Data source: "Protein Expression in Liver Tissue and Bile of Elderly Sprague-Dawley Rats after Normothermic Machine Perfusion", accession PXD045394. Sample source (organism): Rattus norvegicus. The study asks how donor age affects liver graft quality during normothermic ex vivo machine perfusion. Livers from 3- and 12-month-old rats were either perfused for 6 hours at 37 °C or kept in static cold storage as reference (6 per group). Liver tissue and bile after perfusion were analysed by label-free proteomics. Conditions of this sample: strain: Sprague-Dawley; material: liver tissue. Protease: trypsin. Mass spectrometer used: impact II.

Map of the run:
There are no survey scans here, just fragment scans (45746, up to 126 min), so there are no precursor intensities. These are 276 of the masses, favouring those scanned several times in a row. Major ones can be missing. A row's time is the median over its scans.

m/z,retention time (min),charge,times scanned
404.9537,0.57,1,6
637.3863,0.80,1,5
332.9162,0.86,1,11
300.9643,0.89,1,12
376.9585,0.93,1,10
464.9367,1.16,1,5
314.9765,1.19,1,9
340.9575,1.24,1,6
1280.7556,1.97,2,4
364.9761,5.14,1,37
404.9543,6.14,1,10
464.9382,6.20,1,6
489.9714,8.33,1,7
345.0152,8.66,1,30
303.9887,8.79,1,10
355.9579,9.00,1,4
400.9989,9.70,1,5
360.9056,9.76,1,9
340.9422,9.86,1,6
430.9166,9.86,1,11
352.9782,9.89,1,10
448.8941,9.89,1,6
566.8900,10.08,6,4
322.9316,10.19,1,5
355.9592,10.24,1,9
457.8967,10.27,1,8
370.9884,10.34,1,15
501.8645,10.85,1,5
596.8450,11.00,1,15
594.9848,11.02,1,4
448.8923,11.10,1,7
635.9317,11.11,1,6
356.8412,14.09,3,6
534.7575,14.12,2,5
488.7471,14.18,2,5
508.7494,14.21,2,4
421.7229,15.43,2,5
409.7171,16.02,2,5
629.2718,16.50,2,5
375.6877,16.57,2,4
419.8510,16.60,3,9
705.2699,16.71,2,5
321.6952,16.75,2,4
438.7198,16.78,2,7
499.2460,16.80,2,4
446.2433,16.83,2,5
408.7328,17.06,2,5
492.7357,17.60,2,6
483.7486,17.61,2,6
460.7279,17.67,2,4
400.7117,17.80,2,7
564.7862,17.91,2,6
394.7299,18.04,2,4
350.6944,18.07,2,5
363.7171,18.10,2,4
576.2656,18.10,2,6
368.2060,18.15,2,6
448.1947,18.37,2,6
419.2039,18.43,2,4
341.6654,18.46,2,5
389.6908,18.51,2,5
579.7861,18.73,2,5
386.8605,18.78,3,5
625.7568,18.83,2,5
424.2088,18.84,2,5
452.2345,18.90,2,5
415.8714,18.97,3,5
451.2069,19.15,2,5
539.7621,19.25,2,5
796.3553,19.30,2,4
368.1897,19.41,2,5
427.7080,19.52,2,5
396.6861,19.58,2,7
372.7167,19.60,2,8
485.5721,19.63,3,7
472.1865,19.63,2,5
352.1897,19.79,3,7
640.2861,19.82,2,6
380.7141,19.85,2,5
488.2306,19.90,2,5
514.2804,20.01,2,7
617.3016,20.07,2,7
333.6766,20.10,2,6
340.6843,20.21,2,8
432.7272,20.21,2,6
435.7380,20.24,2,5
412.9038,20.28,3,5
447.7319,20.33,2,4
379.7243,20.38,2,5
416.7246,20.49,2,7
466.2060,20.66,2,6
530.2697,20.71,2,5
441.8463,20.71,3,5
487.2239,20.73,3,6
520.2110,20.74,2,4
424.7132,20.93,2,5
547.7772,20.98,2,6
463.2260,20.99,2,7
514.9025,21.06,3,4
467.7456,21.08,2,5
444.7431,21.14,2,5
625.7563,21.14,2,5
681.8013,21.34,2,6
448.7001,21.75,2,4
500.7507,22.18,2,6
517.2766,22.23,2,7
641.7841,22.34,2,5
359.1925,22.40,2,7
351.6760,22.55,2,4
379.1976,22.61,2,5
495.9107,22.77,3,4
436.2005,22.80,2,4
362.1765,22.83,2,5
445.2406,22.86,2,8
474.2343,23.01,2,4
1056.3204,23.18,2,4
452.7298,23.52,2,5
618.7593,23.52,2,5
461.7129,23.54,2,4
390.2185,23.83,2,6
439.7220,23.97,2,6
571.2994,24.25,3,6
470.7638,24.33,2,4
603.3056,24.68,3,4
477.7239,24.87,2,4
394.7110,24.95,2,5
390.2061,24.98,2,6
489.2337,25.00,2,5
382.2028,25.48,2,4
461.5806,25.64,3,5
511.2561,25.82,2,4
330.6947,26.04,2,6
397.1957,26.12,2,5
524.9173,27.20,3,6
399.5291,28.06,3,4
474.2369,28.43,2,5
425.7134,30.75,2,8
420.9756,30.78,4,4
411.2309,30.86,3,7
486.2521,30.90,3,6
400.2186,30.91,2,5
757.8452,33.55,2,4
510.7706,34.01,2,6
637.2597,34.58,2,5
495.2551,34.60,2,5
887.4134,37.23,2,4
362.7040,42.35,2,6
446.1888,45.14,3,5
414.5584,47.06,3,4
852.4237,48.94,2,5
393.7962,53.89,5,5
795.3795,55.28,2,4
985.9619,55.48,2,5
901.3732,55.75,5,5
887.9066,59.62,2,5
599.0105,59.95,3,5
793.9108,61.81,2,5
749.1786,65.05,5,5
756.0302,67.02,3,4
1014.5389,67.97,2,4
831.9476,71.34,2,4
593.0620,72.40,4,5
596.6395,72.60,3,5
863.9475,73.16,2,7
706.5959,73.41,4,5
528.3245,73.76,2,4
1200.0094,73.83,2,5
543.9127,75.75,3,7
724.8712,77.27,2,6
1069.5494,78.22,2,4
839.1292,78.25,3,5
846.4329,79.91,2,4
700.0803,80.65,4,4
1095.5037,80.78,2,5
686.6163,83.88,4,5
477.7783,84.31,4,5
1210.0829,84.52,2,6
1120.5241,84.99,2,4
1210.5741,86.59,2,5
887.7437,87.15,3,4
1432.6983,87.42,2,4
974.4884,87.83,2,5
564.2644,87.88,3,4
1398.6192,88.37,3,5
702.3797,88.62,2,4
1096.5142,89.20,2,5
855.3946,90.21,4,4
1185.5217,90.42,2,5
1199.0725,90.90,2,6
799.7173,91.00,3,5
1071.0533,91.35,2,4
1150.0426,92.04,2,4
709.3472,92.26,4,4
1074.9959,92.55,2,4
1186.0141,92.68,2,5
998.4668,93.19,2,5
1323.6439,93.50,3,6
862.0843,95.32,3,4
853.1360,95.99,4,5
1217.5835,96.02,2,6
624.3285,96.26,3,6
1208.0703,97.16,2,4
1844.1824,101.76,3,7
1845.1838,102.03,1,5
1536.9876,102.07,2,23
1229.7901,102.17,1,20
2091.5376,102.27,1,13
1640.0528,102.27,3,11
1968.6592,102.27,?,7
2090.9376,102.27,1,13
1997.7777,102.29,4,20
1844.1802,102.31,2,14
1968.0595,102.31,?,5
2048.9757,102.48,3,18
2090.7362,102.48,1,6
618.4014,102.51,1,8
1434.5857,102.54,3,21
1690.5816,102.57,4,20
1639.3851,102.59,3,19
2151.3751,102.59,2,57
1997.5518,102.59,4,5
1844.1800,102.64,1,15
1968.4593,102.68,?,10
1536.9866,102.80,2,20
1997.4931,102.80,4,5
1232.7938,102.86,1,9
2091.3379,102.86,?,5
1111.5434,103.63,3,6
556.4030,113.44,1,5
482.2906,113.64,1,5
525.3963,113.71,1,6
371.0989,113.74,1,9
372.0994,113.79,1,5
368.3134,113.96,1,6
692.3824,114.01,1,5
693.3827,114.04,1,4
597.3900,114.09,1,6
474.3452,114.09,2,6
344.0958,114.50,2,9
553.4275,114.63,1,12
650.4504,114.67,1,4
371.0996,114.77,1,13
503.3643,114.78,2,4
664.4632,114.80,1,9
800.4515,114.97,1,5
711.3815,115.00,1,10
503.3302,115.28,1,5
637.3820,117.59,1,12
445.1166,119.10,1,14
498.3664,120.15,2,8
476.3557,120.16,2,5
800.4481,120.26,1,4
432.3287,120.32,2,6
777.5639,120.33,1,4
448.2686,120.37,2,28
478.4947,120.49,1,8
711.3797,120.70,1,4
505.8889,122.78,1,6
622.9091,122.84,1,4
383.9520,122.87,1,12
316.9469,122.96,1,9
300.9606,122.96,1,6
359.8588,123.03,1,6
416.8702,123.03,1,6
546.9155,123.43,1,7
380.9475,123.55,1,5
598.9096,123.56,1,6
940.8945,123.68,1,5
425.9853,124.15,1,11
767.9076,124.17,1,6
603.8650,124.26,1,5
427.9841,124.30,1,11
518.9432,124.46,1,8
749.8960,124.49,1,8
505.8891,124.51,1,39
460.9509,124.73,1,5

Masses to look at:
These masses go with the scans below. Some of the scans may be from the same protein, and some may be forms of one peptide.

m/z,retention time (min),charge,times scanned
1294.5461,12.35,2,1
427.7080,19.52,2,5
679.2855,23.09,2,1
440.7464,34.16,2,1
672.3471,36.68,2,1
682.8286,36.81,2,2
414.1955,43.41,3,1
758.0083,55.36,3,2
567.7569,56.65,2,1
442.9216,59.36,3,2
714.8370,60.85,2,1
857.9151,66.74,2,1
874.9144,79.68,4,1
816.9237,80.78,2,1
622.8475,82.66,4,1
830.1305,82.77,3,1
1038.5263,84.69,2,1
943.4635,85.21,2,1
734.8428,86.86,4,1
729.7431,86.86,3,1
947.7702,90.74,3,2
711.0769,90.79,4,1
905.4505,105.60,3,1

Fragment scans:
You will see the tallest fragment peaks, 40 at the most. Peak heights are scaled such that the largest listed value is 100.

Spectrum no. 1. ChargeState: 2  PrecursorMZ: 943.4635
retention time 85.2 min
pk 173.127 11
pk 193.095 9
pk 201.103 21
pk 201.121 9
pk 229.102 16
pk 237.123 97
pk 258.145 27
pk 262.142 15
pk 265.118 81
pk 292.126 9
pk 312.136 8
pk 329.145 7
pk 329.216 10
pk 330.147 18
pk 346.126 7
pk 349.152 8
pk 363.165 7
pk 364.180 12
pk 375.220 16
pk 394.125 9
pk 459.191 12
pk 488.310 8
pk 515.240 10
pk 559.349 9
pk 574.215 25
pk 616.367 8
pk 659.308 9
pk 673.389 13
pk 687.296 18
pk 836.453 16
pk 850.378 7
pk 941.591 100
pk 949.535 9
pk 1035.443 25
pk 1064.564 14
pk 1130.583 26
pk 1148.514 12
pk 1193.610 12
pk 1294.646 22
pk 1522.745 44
Leading candidate: TYVPMTEDIYNAIIDK
Reliability: 99%
Annotated peaks: int PM = 229.102 | a2 = 237.123 | y2 = 262.142 | b2 = 265.118 | int PMT-H2O = 312.136 | int PMT = 330.147 | int TED = 346.126 | int YNA = 349.152 | b3 = 364.180 | y3 = 375.220 | int PMTE = 459.191 | y4 = 488.310 | y5 = 559.349 | int PMTED = 574.215 | y6 = 673.389 | y7 = 836.453 | y8 = 949.535 | y9 = 1064.564 | y10 = 1193.610 | y11 = 1294.646 | y13 = 1522.745

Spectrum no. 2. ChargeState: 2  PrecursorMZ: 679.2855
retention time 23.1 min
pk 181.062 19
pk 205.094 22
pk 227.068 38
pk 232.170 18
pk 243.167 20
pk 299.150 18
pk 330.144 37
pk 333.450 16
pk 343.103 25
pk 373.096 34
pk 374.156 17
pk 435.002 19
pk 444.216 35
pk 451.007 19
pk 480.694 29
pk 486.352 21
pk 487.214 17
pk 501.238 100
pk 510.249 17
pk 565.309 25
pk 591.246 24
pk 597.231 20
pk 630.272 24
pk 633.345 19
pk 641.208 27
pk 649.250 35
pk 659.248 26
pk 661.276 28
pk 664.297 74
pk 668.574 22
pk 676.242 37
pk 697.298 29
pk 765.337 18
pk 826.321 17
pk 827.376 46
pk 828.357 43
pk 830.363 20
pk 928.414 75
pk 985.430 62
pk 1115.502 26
Leading candidate: ENEGTYYGPDGR
Reliability: 99%
Annotated peaks: b2-NH3 = 227.068 | y3-NH3 = 330.144 | y4 = 444.216 | y5 = 501.238 | y6 = 664.297 | b6-H2O = 676.242 | y7 = 827.376 | y8 = 928.414 | y9 = 985.430

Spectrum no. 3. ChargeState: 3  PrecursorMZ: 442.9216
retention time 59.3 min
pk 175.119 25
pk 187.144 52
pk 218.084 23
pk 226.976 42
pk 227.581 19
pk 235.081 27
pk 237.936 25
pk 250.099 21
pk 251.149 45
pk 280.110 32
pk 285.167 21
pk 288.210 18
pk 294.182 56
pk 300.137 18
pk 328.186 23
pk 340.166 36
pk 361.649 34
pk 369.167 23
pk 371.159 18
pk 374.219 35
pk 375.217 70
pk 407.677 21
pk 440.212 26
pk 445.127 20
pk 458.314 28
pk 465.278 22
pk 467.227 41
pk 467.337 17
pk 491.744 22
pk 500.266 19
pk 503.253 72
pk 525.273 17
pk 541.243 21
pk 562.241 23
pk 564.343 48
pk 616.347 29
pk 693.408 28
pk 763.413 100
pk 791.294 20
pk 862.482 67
Leading candidate: TILHVFLEQAR
Reliability: 99%
Annotated peaks: y1 = 175.119 | a2 = 187.144 | y3 = 374.219 | b4 = 465.278 | y8++ = 500.266 | y4 = 503.253 | b5 = 564.343 | y5 = 616.347 | b6-H2O = 693.408 | y6 = 763.413 | y7 = 862.482

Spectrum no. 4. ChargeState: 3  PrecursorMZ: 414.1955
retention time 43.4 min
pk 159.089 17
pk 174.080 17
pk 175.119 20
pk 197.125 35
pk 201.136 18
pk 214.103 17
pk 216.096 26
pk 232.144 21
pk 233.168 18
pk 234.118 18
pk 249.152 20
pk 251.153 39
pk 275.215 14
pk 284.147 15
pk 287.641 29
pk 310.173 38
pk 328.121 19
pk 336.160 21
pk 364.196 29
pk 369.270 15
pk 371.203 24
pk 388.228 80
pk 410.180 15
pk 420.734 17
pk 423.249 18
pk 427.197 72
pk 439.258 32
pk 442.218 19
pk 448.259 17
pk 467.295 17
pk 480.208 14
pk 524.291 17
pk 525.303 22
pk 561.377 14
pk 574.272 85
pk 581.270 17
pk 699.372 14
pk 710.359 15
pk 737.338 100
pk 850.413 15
Leading candidate: ENFIYFHDR
Reliability: 98%
Annotated peaks: y1 = 175.119 | y3++ = 214.103 | a2 = 216.096 | y4++ = 287.641 | y3-NH3 = 410.180 | y3 = 427.197 | y4 = 574.272 | y5 = 737.338 | y6 = 850.413

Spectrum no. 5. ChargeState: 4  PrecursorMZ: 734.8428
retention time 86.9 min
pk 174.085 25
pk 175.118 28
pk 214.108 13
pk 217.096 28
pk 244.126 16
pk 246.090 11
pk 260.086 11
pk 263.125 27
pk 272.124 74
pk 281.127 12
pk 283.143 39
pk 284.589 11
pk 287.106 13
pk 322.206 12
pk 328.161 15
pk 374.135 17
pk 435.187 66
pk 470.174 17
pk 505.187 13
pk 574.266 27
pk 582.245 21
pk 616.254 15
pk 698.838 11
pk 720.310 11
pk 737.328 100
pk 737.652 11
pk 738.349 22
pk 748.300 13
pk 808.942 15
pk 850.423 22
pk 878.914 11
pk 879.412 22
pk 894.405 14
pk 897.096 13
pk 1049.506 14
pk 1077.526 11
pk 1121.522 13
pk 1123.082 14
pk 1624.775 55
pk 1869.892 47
Relative to scan 4, this peptide measures about 1695.78 Da heavier. Recurring here: scan 4's y1, y3++, y4, y5 and y6.
Leading candidate: GDVYFNSGDLLMIDRENFIYFHDR
Reliability: 90%
Annotated peaks: y1 = 175.118 | y3++ = 214.108 | a3 = 244.126 | int SGD = 260.086 | b3 = 272.124 | b4 = 435.187 | y4 = 574.266 | b5 = 582.245 | y10++ = 698.838 | y5-NH3 = 720.310 | y5 = 737.328 | y6 = 850.423 | y17++ = 1077.526 | y12 = 1624.775

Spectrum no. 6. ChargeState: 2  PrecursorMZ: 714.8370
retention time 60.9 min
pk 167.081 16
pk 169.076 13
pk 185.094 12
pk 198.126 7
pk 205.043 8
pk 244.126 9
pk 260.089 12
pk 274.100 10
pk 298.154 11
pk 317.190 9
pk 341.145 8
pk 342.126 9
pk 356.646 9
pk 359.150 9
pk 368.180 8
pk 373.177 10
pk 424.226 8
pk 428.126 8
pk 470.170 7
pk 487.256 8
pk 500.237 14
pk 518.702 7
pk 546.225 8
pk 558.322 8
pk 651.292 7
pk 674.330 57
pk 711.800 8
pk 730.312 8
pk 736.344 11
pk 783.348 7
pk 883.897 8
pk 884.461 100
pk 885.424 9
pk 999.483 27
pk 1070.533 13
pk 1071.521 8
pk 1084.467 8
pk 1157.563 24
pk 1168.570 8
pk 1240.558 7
Leading candidate: DGVSADPIPESWR
Reliability: 90%
Annotated peaks: a3 = 244.126 | b4-H2O = 341.145 | b4 = 359.150 | y5 = 674.330 | y7 = 884.461 | y8 = 999.483 | y9 = 1070.533 | y10 = 1157.563

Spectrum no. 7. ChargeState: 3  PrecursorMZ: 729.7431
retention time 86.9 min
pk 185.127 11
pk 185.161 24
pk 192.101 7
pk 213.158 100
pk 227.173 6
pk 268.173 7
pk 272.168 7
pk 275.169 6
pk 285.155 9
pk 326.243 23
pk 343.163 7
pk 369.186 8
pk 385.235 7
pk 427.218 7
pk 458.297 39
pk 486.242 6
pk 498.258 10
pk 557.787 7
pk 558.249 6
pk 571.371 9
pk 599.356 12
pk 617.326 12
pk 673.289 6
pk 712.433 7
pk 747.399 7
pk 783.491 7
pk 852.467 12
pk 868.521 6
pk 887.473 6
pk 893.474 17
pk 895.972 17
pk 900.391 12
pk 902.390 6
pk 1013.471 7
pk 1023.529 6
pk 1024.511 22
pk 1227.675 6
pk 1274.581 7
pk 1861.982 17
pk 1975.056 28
Leading candidate: VLLASPELHEAVEEVLPTLK
Reliability: 90%
Annotated peaks: int LA = 185.127 | a2 = 185.161 | b2 = 213.158 | int LL = 227.173 | b3 = 326.243 | int SPEL = 427.218 | y4 = 458.297 | y5 = 571.371 | y15++ = 852.467 | y16-NH3++ = 887.473 | y16++ = 895.972 | y11 = 1227.675 | y17 = 1861.982 | y18 = 1975.056

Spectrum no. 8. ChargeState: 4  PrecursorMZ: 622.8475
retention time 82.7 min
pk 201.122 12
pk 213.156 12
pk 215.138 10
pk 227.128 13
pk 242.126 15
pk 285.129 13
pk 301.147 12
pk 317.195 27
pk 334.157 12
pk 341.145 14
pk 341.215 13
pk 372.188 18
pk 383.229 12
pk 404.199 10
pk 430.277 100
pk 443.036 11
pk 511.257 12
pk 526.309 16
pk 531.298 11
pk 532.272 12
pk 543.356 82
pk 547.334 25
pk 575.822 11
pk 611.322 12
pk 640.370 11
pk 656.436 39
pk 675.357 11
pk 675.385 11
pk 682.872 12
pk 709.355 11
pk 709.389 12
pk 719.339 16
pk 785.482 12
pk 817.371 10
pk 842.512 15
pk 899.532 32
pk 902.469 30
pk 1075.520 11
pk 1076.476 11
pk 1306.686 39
Leading candidate: LTQAAVETHLQNLGLGGELILAAR
Reliability: 90%
Annotated peaks: b2 = 215.138 | y3 = 317.195 | int LGLG = 341.215 | int TQAA = 372.188 | y4 = 430.277 | y11-H2O++ = 526.309 | y5 = 543.356 | y13-NH3++ = 640.370 | y6 = 656.436 | y7 = 785.482 | y8 = 842.512 | y9 = 899.532 | b12 = 1306.686

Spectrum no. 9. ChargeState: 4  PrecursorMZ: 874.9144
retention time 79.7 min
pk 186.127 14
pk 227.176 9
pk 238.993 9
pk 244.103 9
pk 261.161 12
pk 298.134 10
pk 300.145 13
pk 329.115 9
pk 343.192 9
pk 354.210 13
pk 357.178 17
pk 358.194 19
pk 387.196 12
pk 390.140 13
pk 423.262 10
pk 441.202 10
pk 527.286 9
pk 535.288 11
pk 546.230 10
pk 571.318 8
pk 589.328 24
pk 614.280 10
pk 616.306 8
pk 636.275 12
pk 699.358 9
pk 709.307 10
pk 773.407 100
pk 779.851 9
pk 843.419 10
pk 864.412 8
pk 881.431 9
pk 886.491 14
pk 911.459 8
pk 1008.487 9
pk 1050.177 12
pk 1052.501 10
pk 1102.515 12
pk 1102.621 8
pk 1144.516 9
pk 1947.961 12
Leading candidate: unknown

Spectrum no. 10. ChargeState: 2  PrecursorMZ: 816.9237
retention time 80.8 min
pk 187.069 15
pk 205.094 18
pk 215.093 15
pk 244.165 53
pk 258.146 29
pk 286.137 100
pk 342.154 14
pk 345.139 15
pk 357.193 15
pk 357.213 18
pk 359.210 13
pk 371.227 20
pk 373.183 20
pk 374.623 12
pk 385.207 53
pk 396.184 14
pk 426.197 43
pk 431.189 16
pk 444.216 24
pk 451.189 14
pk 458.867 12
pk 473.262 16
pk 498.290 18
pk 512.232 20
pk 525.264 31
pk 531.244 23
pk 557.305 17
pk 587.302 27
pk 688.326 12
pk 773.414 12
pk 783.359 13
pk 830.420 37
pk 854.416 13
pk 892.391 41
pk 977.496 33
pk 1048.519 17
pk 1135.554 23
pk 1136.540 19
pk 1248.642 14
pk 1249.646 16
Leading candidate: ADVVISAFGSVLDDPK
Reliability: 99%
Annotated peaks: b2 = 187.069 | y2 = 244.165 | a3 = 258.146 | b3 = 286.137 | a4 = 357.213 | int VISA = 371.227 | b4 = 385.207 | b5 = 498.290 | y5 = 587.302 | y7 = 773.414 | y8 = 830.420 | y9 = 977.496 | y10 = 1048.519 | y11 = 1135.554 | y12 = 1248.642 | y12 13C = 1249.646

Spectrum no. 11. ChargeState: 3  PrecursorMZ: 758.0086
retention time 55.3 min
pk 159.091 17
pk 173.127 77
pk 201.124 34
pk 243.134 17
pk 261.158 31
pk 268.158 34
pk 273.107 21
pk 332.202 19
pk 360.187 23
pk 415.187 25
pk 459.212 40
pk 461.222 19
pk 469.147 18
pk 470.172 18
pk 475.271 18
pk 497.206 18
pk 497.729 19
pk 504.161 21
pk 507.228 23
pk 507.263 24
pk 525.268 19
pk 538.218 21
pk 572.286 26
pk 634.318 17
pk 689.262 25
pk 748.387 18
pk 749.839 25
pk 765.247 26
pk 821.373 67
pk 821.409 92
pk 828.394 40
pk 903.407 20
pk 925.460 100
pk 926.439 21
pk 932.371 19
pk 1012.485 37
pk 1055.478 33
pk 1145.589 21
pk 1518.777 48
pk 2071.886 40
Leading candidate: SIEELSDWDGQSPPTMSHQK
Reliability: 90%
Annotated peaks: imm W = 159.091 | a2 = 173.127 | b2 = 201.124 | b4 = 459.212 | b5 = 572.286 | y13++ = 749.839 | y7 = 828.394 | y8 = 925.460 | y9 = 1012.485 | y18 = 2071.886

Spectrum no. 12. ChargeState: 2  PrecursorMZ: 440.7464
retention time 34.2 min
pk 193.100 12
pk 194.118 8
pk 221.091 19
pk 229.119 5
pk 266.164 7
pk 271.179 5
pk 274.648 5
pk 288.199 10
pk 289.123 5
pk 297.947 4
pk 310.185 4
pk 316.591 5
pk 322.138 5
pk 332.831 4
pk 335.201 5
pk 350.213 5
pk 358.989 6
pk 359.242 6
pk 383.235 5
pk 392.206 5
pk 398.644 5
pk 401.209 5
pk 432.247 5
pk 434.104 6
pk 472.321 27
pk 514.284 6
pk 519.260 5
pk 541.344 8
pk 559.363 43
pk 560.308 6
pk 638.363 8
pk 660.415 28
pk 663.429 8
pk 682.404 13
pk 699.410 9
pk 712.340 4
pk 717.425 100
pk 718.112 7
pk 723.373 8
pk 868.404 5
Leading candidate: YGTSLALR
Reliability: 99%
Annotated peaks: a2 = 193.100 | b2 = 221.091 | y2-NH3 = 271.179 | y2 = 288.199 | b3 = 322.138 | y7-H2O++ = 350.213 | y3 = 359.242 | y4 = 472.321 | y5-H2O = 541.344 | y5 = 559.363 | y6 = 660.415 | y7-H2O = 699.410 | y7 = 717.425

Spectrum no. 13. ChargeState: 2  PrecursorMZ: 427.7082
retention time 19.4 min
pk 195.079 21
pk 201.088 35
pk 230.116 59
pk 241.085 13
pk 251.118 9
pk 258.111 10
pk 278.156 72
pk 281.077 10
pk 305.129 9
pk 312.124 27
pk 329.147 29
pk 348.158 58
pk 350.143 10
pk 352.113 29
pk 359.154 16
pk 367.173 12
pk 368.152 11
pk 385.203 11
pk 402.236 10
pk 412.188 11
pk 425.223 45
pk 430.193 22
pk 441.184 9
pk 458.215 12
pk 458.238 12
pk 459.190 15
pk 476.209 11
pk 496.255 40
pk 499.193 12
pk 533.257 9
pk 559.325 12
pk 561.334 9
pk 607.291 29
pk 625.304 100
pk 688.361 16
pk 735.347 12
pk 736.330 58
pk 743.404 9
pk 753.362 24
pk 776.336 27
Leading candidate: not identified

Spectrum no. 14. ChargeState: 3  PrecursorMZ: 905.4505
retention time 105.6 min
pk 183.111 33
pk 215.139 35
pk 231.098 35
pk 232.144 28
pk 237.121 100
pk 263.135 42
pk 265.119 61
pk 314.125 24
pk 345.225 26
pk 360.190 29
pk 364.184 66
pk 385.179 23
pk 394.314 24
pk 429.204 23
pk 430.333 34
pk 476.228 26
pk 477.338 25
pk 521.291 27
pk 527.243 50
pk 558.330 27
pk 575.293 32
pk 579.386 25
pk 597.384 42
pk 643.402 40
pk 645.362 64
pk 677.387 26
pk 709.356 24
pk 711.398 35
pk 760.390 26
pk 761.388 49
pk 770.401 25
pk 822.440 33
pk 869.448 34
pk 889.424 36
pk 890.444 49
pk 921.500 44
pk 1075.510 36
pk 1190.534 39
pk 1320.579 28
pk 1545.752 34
Leading candidate: TYVYVLTVTEILEDWEDSVNIGR
Reliability: 99%
Annotated peaks: int LT = 215.139 | int TE = 231.098 | y2 = 232.144 | a2 = 237.121 | int YV = 263.135 | b2 = 265.119 | y3 = 345.225 | b3 = 364.184 | b4 = 527.243 | y5 = 558.330 | y6 = 645.362 | y7 = 760.390 | b7-H2O = 822.440 | y8 = 889.424 | b8-H2O = 921.500 | y9 = 1075.510 | y10 = 1190.534 | y13 = 1545.752

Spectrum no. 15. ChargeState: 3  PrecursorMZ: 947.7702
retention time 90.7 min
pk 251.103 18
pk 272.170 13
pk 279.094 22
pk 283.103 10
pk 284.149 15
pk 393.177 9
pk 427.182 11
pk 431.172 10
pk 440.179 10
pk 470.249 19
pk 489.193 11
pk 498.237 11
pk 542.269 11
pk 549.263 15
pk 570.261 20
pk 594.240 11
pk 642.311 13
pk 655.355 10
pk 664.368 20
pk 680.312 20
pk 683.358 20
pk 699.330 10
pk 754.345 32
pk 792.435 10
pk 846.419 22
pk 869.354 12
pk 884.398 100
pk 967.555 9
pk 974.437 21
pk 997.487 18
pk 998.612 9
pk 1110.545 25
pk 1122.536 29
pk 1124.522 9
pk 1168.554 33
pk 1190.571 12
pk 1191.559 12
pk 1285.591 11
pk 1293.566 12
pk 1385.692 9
Leading candidate: FGDIHIYEFYASTEGNIGFMNYPR
Reliability: 90%
Annotated peaks: y2 = 272.170 | int YEF = 440.179 | a5 = 542.269 | b5 = 570.261 | a6 = 655.355 | y5 = 680.312 | b6 = 683.358 | b7 = 846.419 | y7 = 884.398 | y8 = 997.487 | b9 = 1122.536 | y10 = 1168.554 | b10 = 1285.591

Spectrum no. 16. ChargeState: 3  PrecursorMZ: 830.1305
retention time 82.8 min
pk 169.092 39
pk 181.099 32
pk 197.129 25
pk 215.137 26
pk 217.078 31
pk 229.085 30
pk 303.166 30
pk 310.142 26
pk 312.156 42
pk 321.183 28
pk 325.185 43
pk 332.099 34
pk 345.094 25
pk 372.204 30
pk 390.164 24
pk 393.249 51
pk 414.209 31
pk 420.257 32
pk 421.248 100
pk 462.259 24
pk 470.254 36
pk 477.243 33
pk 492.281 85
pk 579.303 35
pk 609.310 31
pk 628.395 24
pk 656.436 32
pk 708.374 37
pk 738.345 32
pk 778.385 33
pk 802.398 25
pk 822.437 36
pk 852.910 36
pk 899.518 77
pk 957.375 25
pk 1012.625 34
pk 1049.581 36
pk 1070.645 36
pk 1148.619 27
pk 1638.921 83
The same neutral mass as scan 8, at another charge and at about the same time. The peaks in common include scan 8's b2, y6 and y9.
Leading candidate: LTQAAVETHLQNLGLGGELILAAR
Reliability: 60%
Annotated peaks: b2-H2O = 197.129 | b2 = 215.137 | b3-H2O = 325.185 | y7++ = 393.249 | y6 = 656.436 | y9 = 899.518 | y10 = 1012.625 | b23-H2O++ = 1148.619

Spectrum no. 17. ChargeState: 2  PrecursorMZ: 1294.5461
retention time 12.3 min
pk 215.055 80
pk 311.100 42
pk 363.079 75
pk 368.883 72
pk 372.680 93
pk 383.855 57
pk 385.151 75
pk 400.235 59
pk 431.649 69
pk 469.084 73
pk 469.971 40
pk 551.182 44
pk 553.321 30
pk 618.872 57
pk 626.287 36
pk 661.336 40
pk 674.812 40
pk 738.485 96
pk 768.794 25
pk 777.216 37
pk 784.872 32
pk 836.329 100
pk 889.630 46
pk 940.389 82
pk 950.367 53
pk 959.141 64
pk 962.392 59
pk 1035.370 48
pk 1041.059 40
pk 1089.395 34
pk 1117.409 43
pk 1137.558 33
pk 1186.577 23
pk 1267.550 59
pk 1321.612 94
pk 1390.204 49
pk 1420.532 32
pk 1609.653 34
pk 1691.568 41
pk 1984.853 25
Leading candidate: GGGGNSSSSGSGSGSGSPSTGSSGSSSSPGAR
Reliability: 60%
Annotated peaks: y4 = 400.235 | y7 = 661.336 | y15 = 1321.612 | b21 = 1609.653 | y24 = 1984.853

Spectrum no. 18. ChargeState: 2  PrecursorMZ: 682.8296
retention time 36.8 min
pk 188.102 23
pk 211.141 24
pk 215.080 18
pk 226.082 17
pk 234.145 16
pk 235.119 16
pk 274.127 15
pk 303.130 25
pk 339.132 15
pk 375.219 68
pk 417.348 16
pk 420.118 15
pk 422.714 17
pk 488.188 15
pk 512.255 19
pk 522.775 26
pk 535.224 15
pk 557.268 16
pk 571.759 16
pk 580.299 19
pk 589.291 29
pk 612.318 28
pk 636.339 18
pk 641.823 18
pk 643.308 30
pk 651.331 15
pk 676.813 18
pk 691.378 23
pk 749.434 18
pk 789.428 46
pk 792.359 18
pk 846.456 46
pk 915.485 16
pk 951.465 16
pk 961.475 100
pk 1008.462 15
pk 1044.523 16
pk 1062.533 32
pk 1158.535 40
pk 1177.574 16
Leading candidate: TSNTN(+0.98)GVDTVLDK
Reliability: 65%
Annotated peaks: b3 = 303.130 | y3 = 375.219 | y7 = 789.428 | y8 = 846.456 | y9 = 961.475 | y10-H2O = 1044.523 | y10 = 1062.533

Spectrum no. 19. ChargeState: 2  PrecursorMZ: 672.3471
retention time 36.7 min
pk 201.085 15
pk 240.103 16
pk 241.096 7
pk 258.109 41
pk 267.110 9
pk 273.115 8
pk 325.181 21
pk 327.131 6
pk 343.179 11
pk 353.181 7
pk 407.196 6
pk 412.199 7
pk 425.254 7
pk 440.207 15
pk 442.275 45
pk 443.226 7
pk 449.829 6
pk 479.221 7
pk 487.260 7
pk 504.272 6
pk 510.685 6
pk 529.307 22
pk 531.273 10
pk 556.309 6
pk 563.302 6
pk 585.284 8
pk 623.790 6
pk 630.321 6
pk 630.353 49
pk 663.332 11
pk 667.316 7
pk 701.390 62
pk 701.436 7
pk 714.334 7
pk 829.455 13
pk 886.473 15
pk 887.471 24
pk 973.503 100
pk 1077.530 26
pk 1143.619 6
Leading candidate: EAGLSGQATSPLGR
Reliability: 99%
Annotated peaks: b2 = 201.085 | b3 = 258.109 | b4-H2O = 353.181 | y4-NH3 = 425.254 | b5-H2O = 440.207 | y4 = 442.275 | y10++ = 487.260 | y5 = 529.307 | y12-H2O++ = 563.302 | y6 = 630.353 | p-H2O++ = 663.332 | y7 = 701.390 | b8 = 714.334 | y8 = 829.455 | y9 = 886.473 | y10 = 973.503 | y12 = 1143.619

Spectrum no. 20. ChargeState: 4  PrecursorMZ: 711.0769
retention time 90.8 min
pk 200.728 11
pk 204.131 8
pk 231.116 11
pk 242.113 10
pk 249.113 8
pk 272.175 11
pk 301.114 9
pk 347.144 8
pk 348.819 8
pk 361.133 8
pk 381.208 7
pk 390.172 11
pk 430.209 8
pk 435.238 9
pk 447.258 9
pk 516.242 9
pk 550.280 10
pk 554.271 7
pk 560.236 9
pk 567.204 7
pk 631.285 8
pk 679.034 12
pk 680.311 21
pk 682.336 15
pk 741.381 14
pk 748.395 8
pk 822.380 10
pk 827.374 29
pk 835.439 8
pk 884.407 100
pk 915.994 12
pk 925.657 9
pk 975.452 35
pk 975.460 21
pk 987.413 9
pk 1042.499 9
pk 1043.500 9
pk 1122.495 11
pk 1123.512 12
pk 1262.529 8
Same neutral mass as scan 15, at another charge and at about the same time. Shared peaks include that scan's y2, y5 and y7.
Leading candidate: FGDIHIYEFYASTEGNIGFMNYPR
Reliability: 90%
Annotated peaks: y2 = 272.175 | int EGN = 301.114 | y3 = 435.238 | y5 = 680.311 | y6 = 827.374 | y7 = 884.407 | b8 = 975.460

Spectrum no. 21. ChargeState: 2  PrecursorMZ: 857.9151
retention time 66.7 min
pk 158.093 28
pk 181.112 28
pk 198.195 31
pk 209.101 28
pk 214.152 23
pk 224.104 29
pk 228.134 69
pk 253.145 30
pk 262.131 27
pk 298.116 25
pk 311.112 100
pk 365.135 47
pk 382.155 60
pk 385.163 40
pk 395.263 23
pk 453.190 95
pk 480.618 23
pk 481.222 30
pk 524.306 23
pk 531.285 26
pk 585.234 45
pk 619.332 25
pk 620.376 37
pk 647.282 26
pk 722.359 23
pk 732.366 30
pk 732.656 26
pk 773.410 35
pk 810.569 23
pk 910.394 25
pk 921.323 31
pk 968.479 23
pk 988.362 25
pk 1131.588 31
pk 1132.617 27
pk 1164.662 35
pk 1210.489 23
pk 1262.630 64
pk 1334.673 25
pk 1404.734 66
Leading candidate: (+42.01)-MHAAMSESELQLVAR
Reliability: 90%
Annotated peaks: y1-NH3 = 158.093 | b2 = 311.112 | b3 = 382.155 | b4 = 453.190 | y10 = 1131.588 | y11 = 1262.630 | y13 = 1404.734

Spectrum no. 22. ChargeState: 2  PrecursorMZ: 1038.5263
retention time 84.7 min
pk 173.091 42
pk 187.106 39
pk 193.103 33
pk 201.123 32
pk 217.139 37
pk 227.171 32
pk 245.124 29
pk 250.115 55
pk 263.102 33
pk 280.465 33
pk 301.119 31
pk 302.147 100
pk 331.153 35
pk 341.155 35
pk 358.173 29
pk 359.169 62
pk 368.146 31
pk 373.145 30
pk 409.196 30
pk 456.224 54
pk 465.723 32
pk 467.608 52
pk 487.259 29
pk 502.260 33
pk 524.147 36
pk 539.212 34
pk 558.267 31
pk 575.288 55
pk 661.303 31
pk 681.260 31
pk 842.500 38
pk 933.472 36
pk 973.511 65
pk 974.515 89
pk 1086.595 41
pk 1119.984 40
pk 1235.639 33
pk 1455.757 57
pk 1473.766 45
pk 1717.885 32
Leading candidate: FPNPFGLASATPATSTPMIR
Reliability: 90%
Annotated peaks: b2 = 245.124 | int PFG = 302.147 | b3-H2O = 341.155 | b3 = 359.169 | b4 = 456.224 | y9 = 973.511 | y15-H2O = 1455.757 | y15 = 1473.766 | y17 = 1717.885

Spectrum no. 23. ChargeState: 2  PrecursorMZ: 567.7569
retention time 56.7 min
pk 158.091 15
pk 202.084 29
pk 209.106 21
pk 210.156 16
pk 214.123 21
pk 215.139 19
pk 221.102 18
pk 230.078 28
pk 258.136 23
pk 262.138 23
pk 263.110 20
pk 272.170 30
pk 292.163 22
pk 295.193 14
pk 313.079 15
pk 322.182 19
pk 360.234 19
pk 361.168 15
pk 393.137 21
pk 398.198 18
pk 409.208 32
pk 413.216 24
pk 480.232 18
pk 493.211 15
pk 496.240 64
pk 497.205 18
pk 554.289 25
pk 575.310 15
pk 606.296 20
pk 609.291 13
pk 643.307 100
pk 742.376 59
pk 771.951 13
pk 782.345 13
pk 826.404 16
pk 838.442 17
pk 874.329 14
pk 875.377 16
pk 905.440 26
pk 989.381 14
Leading candidate: NDYVFSFDK
Reliability: 99%
Annotated peaks: a2 = 202.084 | b2 = 230.078 | y2 = 262.138 | b3 = 393.137 | y3 = 409.208 | y4 = 496.240 | int FSFD = 497.205 | y5 = 643.307 | y6 = 742.376 | y7 = 905.440

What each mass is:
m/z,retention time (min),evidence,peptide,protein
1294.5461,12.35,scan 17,GGGGNSSSSGSGSGSGSPSTGSSGSSSSPGAR (uncertain),"Asph, if the peptide is right"
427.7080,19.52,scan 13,not assigned,-
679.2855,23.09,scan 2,ENEGTYYGPDGR,Cp
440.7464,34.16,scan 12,YGTSLALR,Slc27a2
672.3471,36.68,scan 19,EAGLSGQATSPLGR,Coq8a
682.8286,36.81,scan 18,TSNTN(+0.98)GVDTVLDK (uncertain),"Slc27a2, if the peptide is right"
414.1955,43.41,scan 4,ENFIYFHDR,Slc27a2
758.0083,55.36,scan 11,SIEELSDWDGQSPPTMSHQK,Dpyd
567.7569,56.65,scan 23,NDYVFSFDK,Rars1
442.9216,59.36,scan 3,TILHVFLEQAR,Slc27a2
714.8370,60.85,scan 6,DGVSADPIPESWR,Slc27a2
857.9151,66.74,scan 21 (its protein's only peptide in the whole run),(+42.01)-MHAAMSESELQLVAR,Galns (rests on one peptide)
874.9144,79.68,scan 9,not assigned,-
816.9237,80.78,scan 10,ADVVISAFGSVLDDPK,a variant or close relative of Dpyd
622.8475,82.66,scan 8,LTQAAVETHLQNLGLGGELILAAR,Coq8a
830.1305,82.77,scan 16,LTQAAVETHLQNLGLGGELILAAR (uncertain),"Coq8a, if the peptide is right"
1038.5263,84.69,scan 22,FPNPFGLASATPATSTPMIR,Dpyd
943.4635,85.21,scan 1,TYVPMTEDIYNAIIDK,Slc27a2
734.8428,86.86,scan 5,GDVYFNSGDLLMIDRENFIYFHDR,Slc27a2
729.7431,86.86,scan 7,VLLASPELHEAVEEVLPTLK,Slc27a2
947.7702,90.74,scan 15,FGDIHIYEFYASTEGNIGFMNYPR,Slc27a2
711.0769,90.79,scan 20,FGDIHIYEFYASTEGNIGFMNYPR,Slc27a2
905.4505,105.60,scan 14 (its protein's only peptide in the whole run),TYVYVLTVTEILEDWEDSVNIGR,Nudt4 (rests on one peptide)

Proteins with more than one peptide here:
- Scans 1, 3, 4, 5, 6, 7, 12, 15 and 20: 8 peptides of Long-chain fatty acid transport protein 2 (Slc27a2, P97524). These scans cover residues 54-64, 154-173, 199-211, 244-251, 353-376, 457-480 and 601-616 of its 620 residues. Scan 18 may belong here too.
- Scans 8 and 19: 2 peptides of Atypical kinase COQ8A, mitochondrial (Coq8a, Q5BJQ0). These scans cover residues 18-41 and 128-141 of its 649 residues. Scan 16 may belong here too.
- Scans 10, 11 and 22: 3 peptides of Dihydropyrimidine dehydrogenase [NADP(+)] (Dpyd, O89000) or of its close relatives.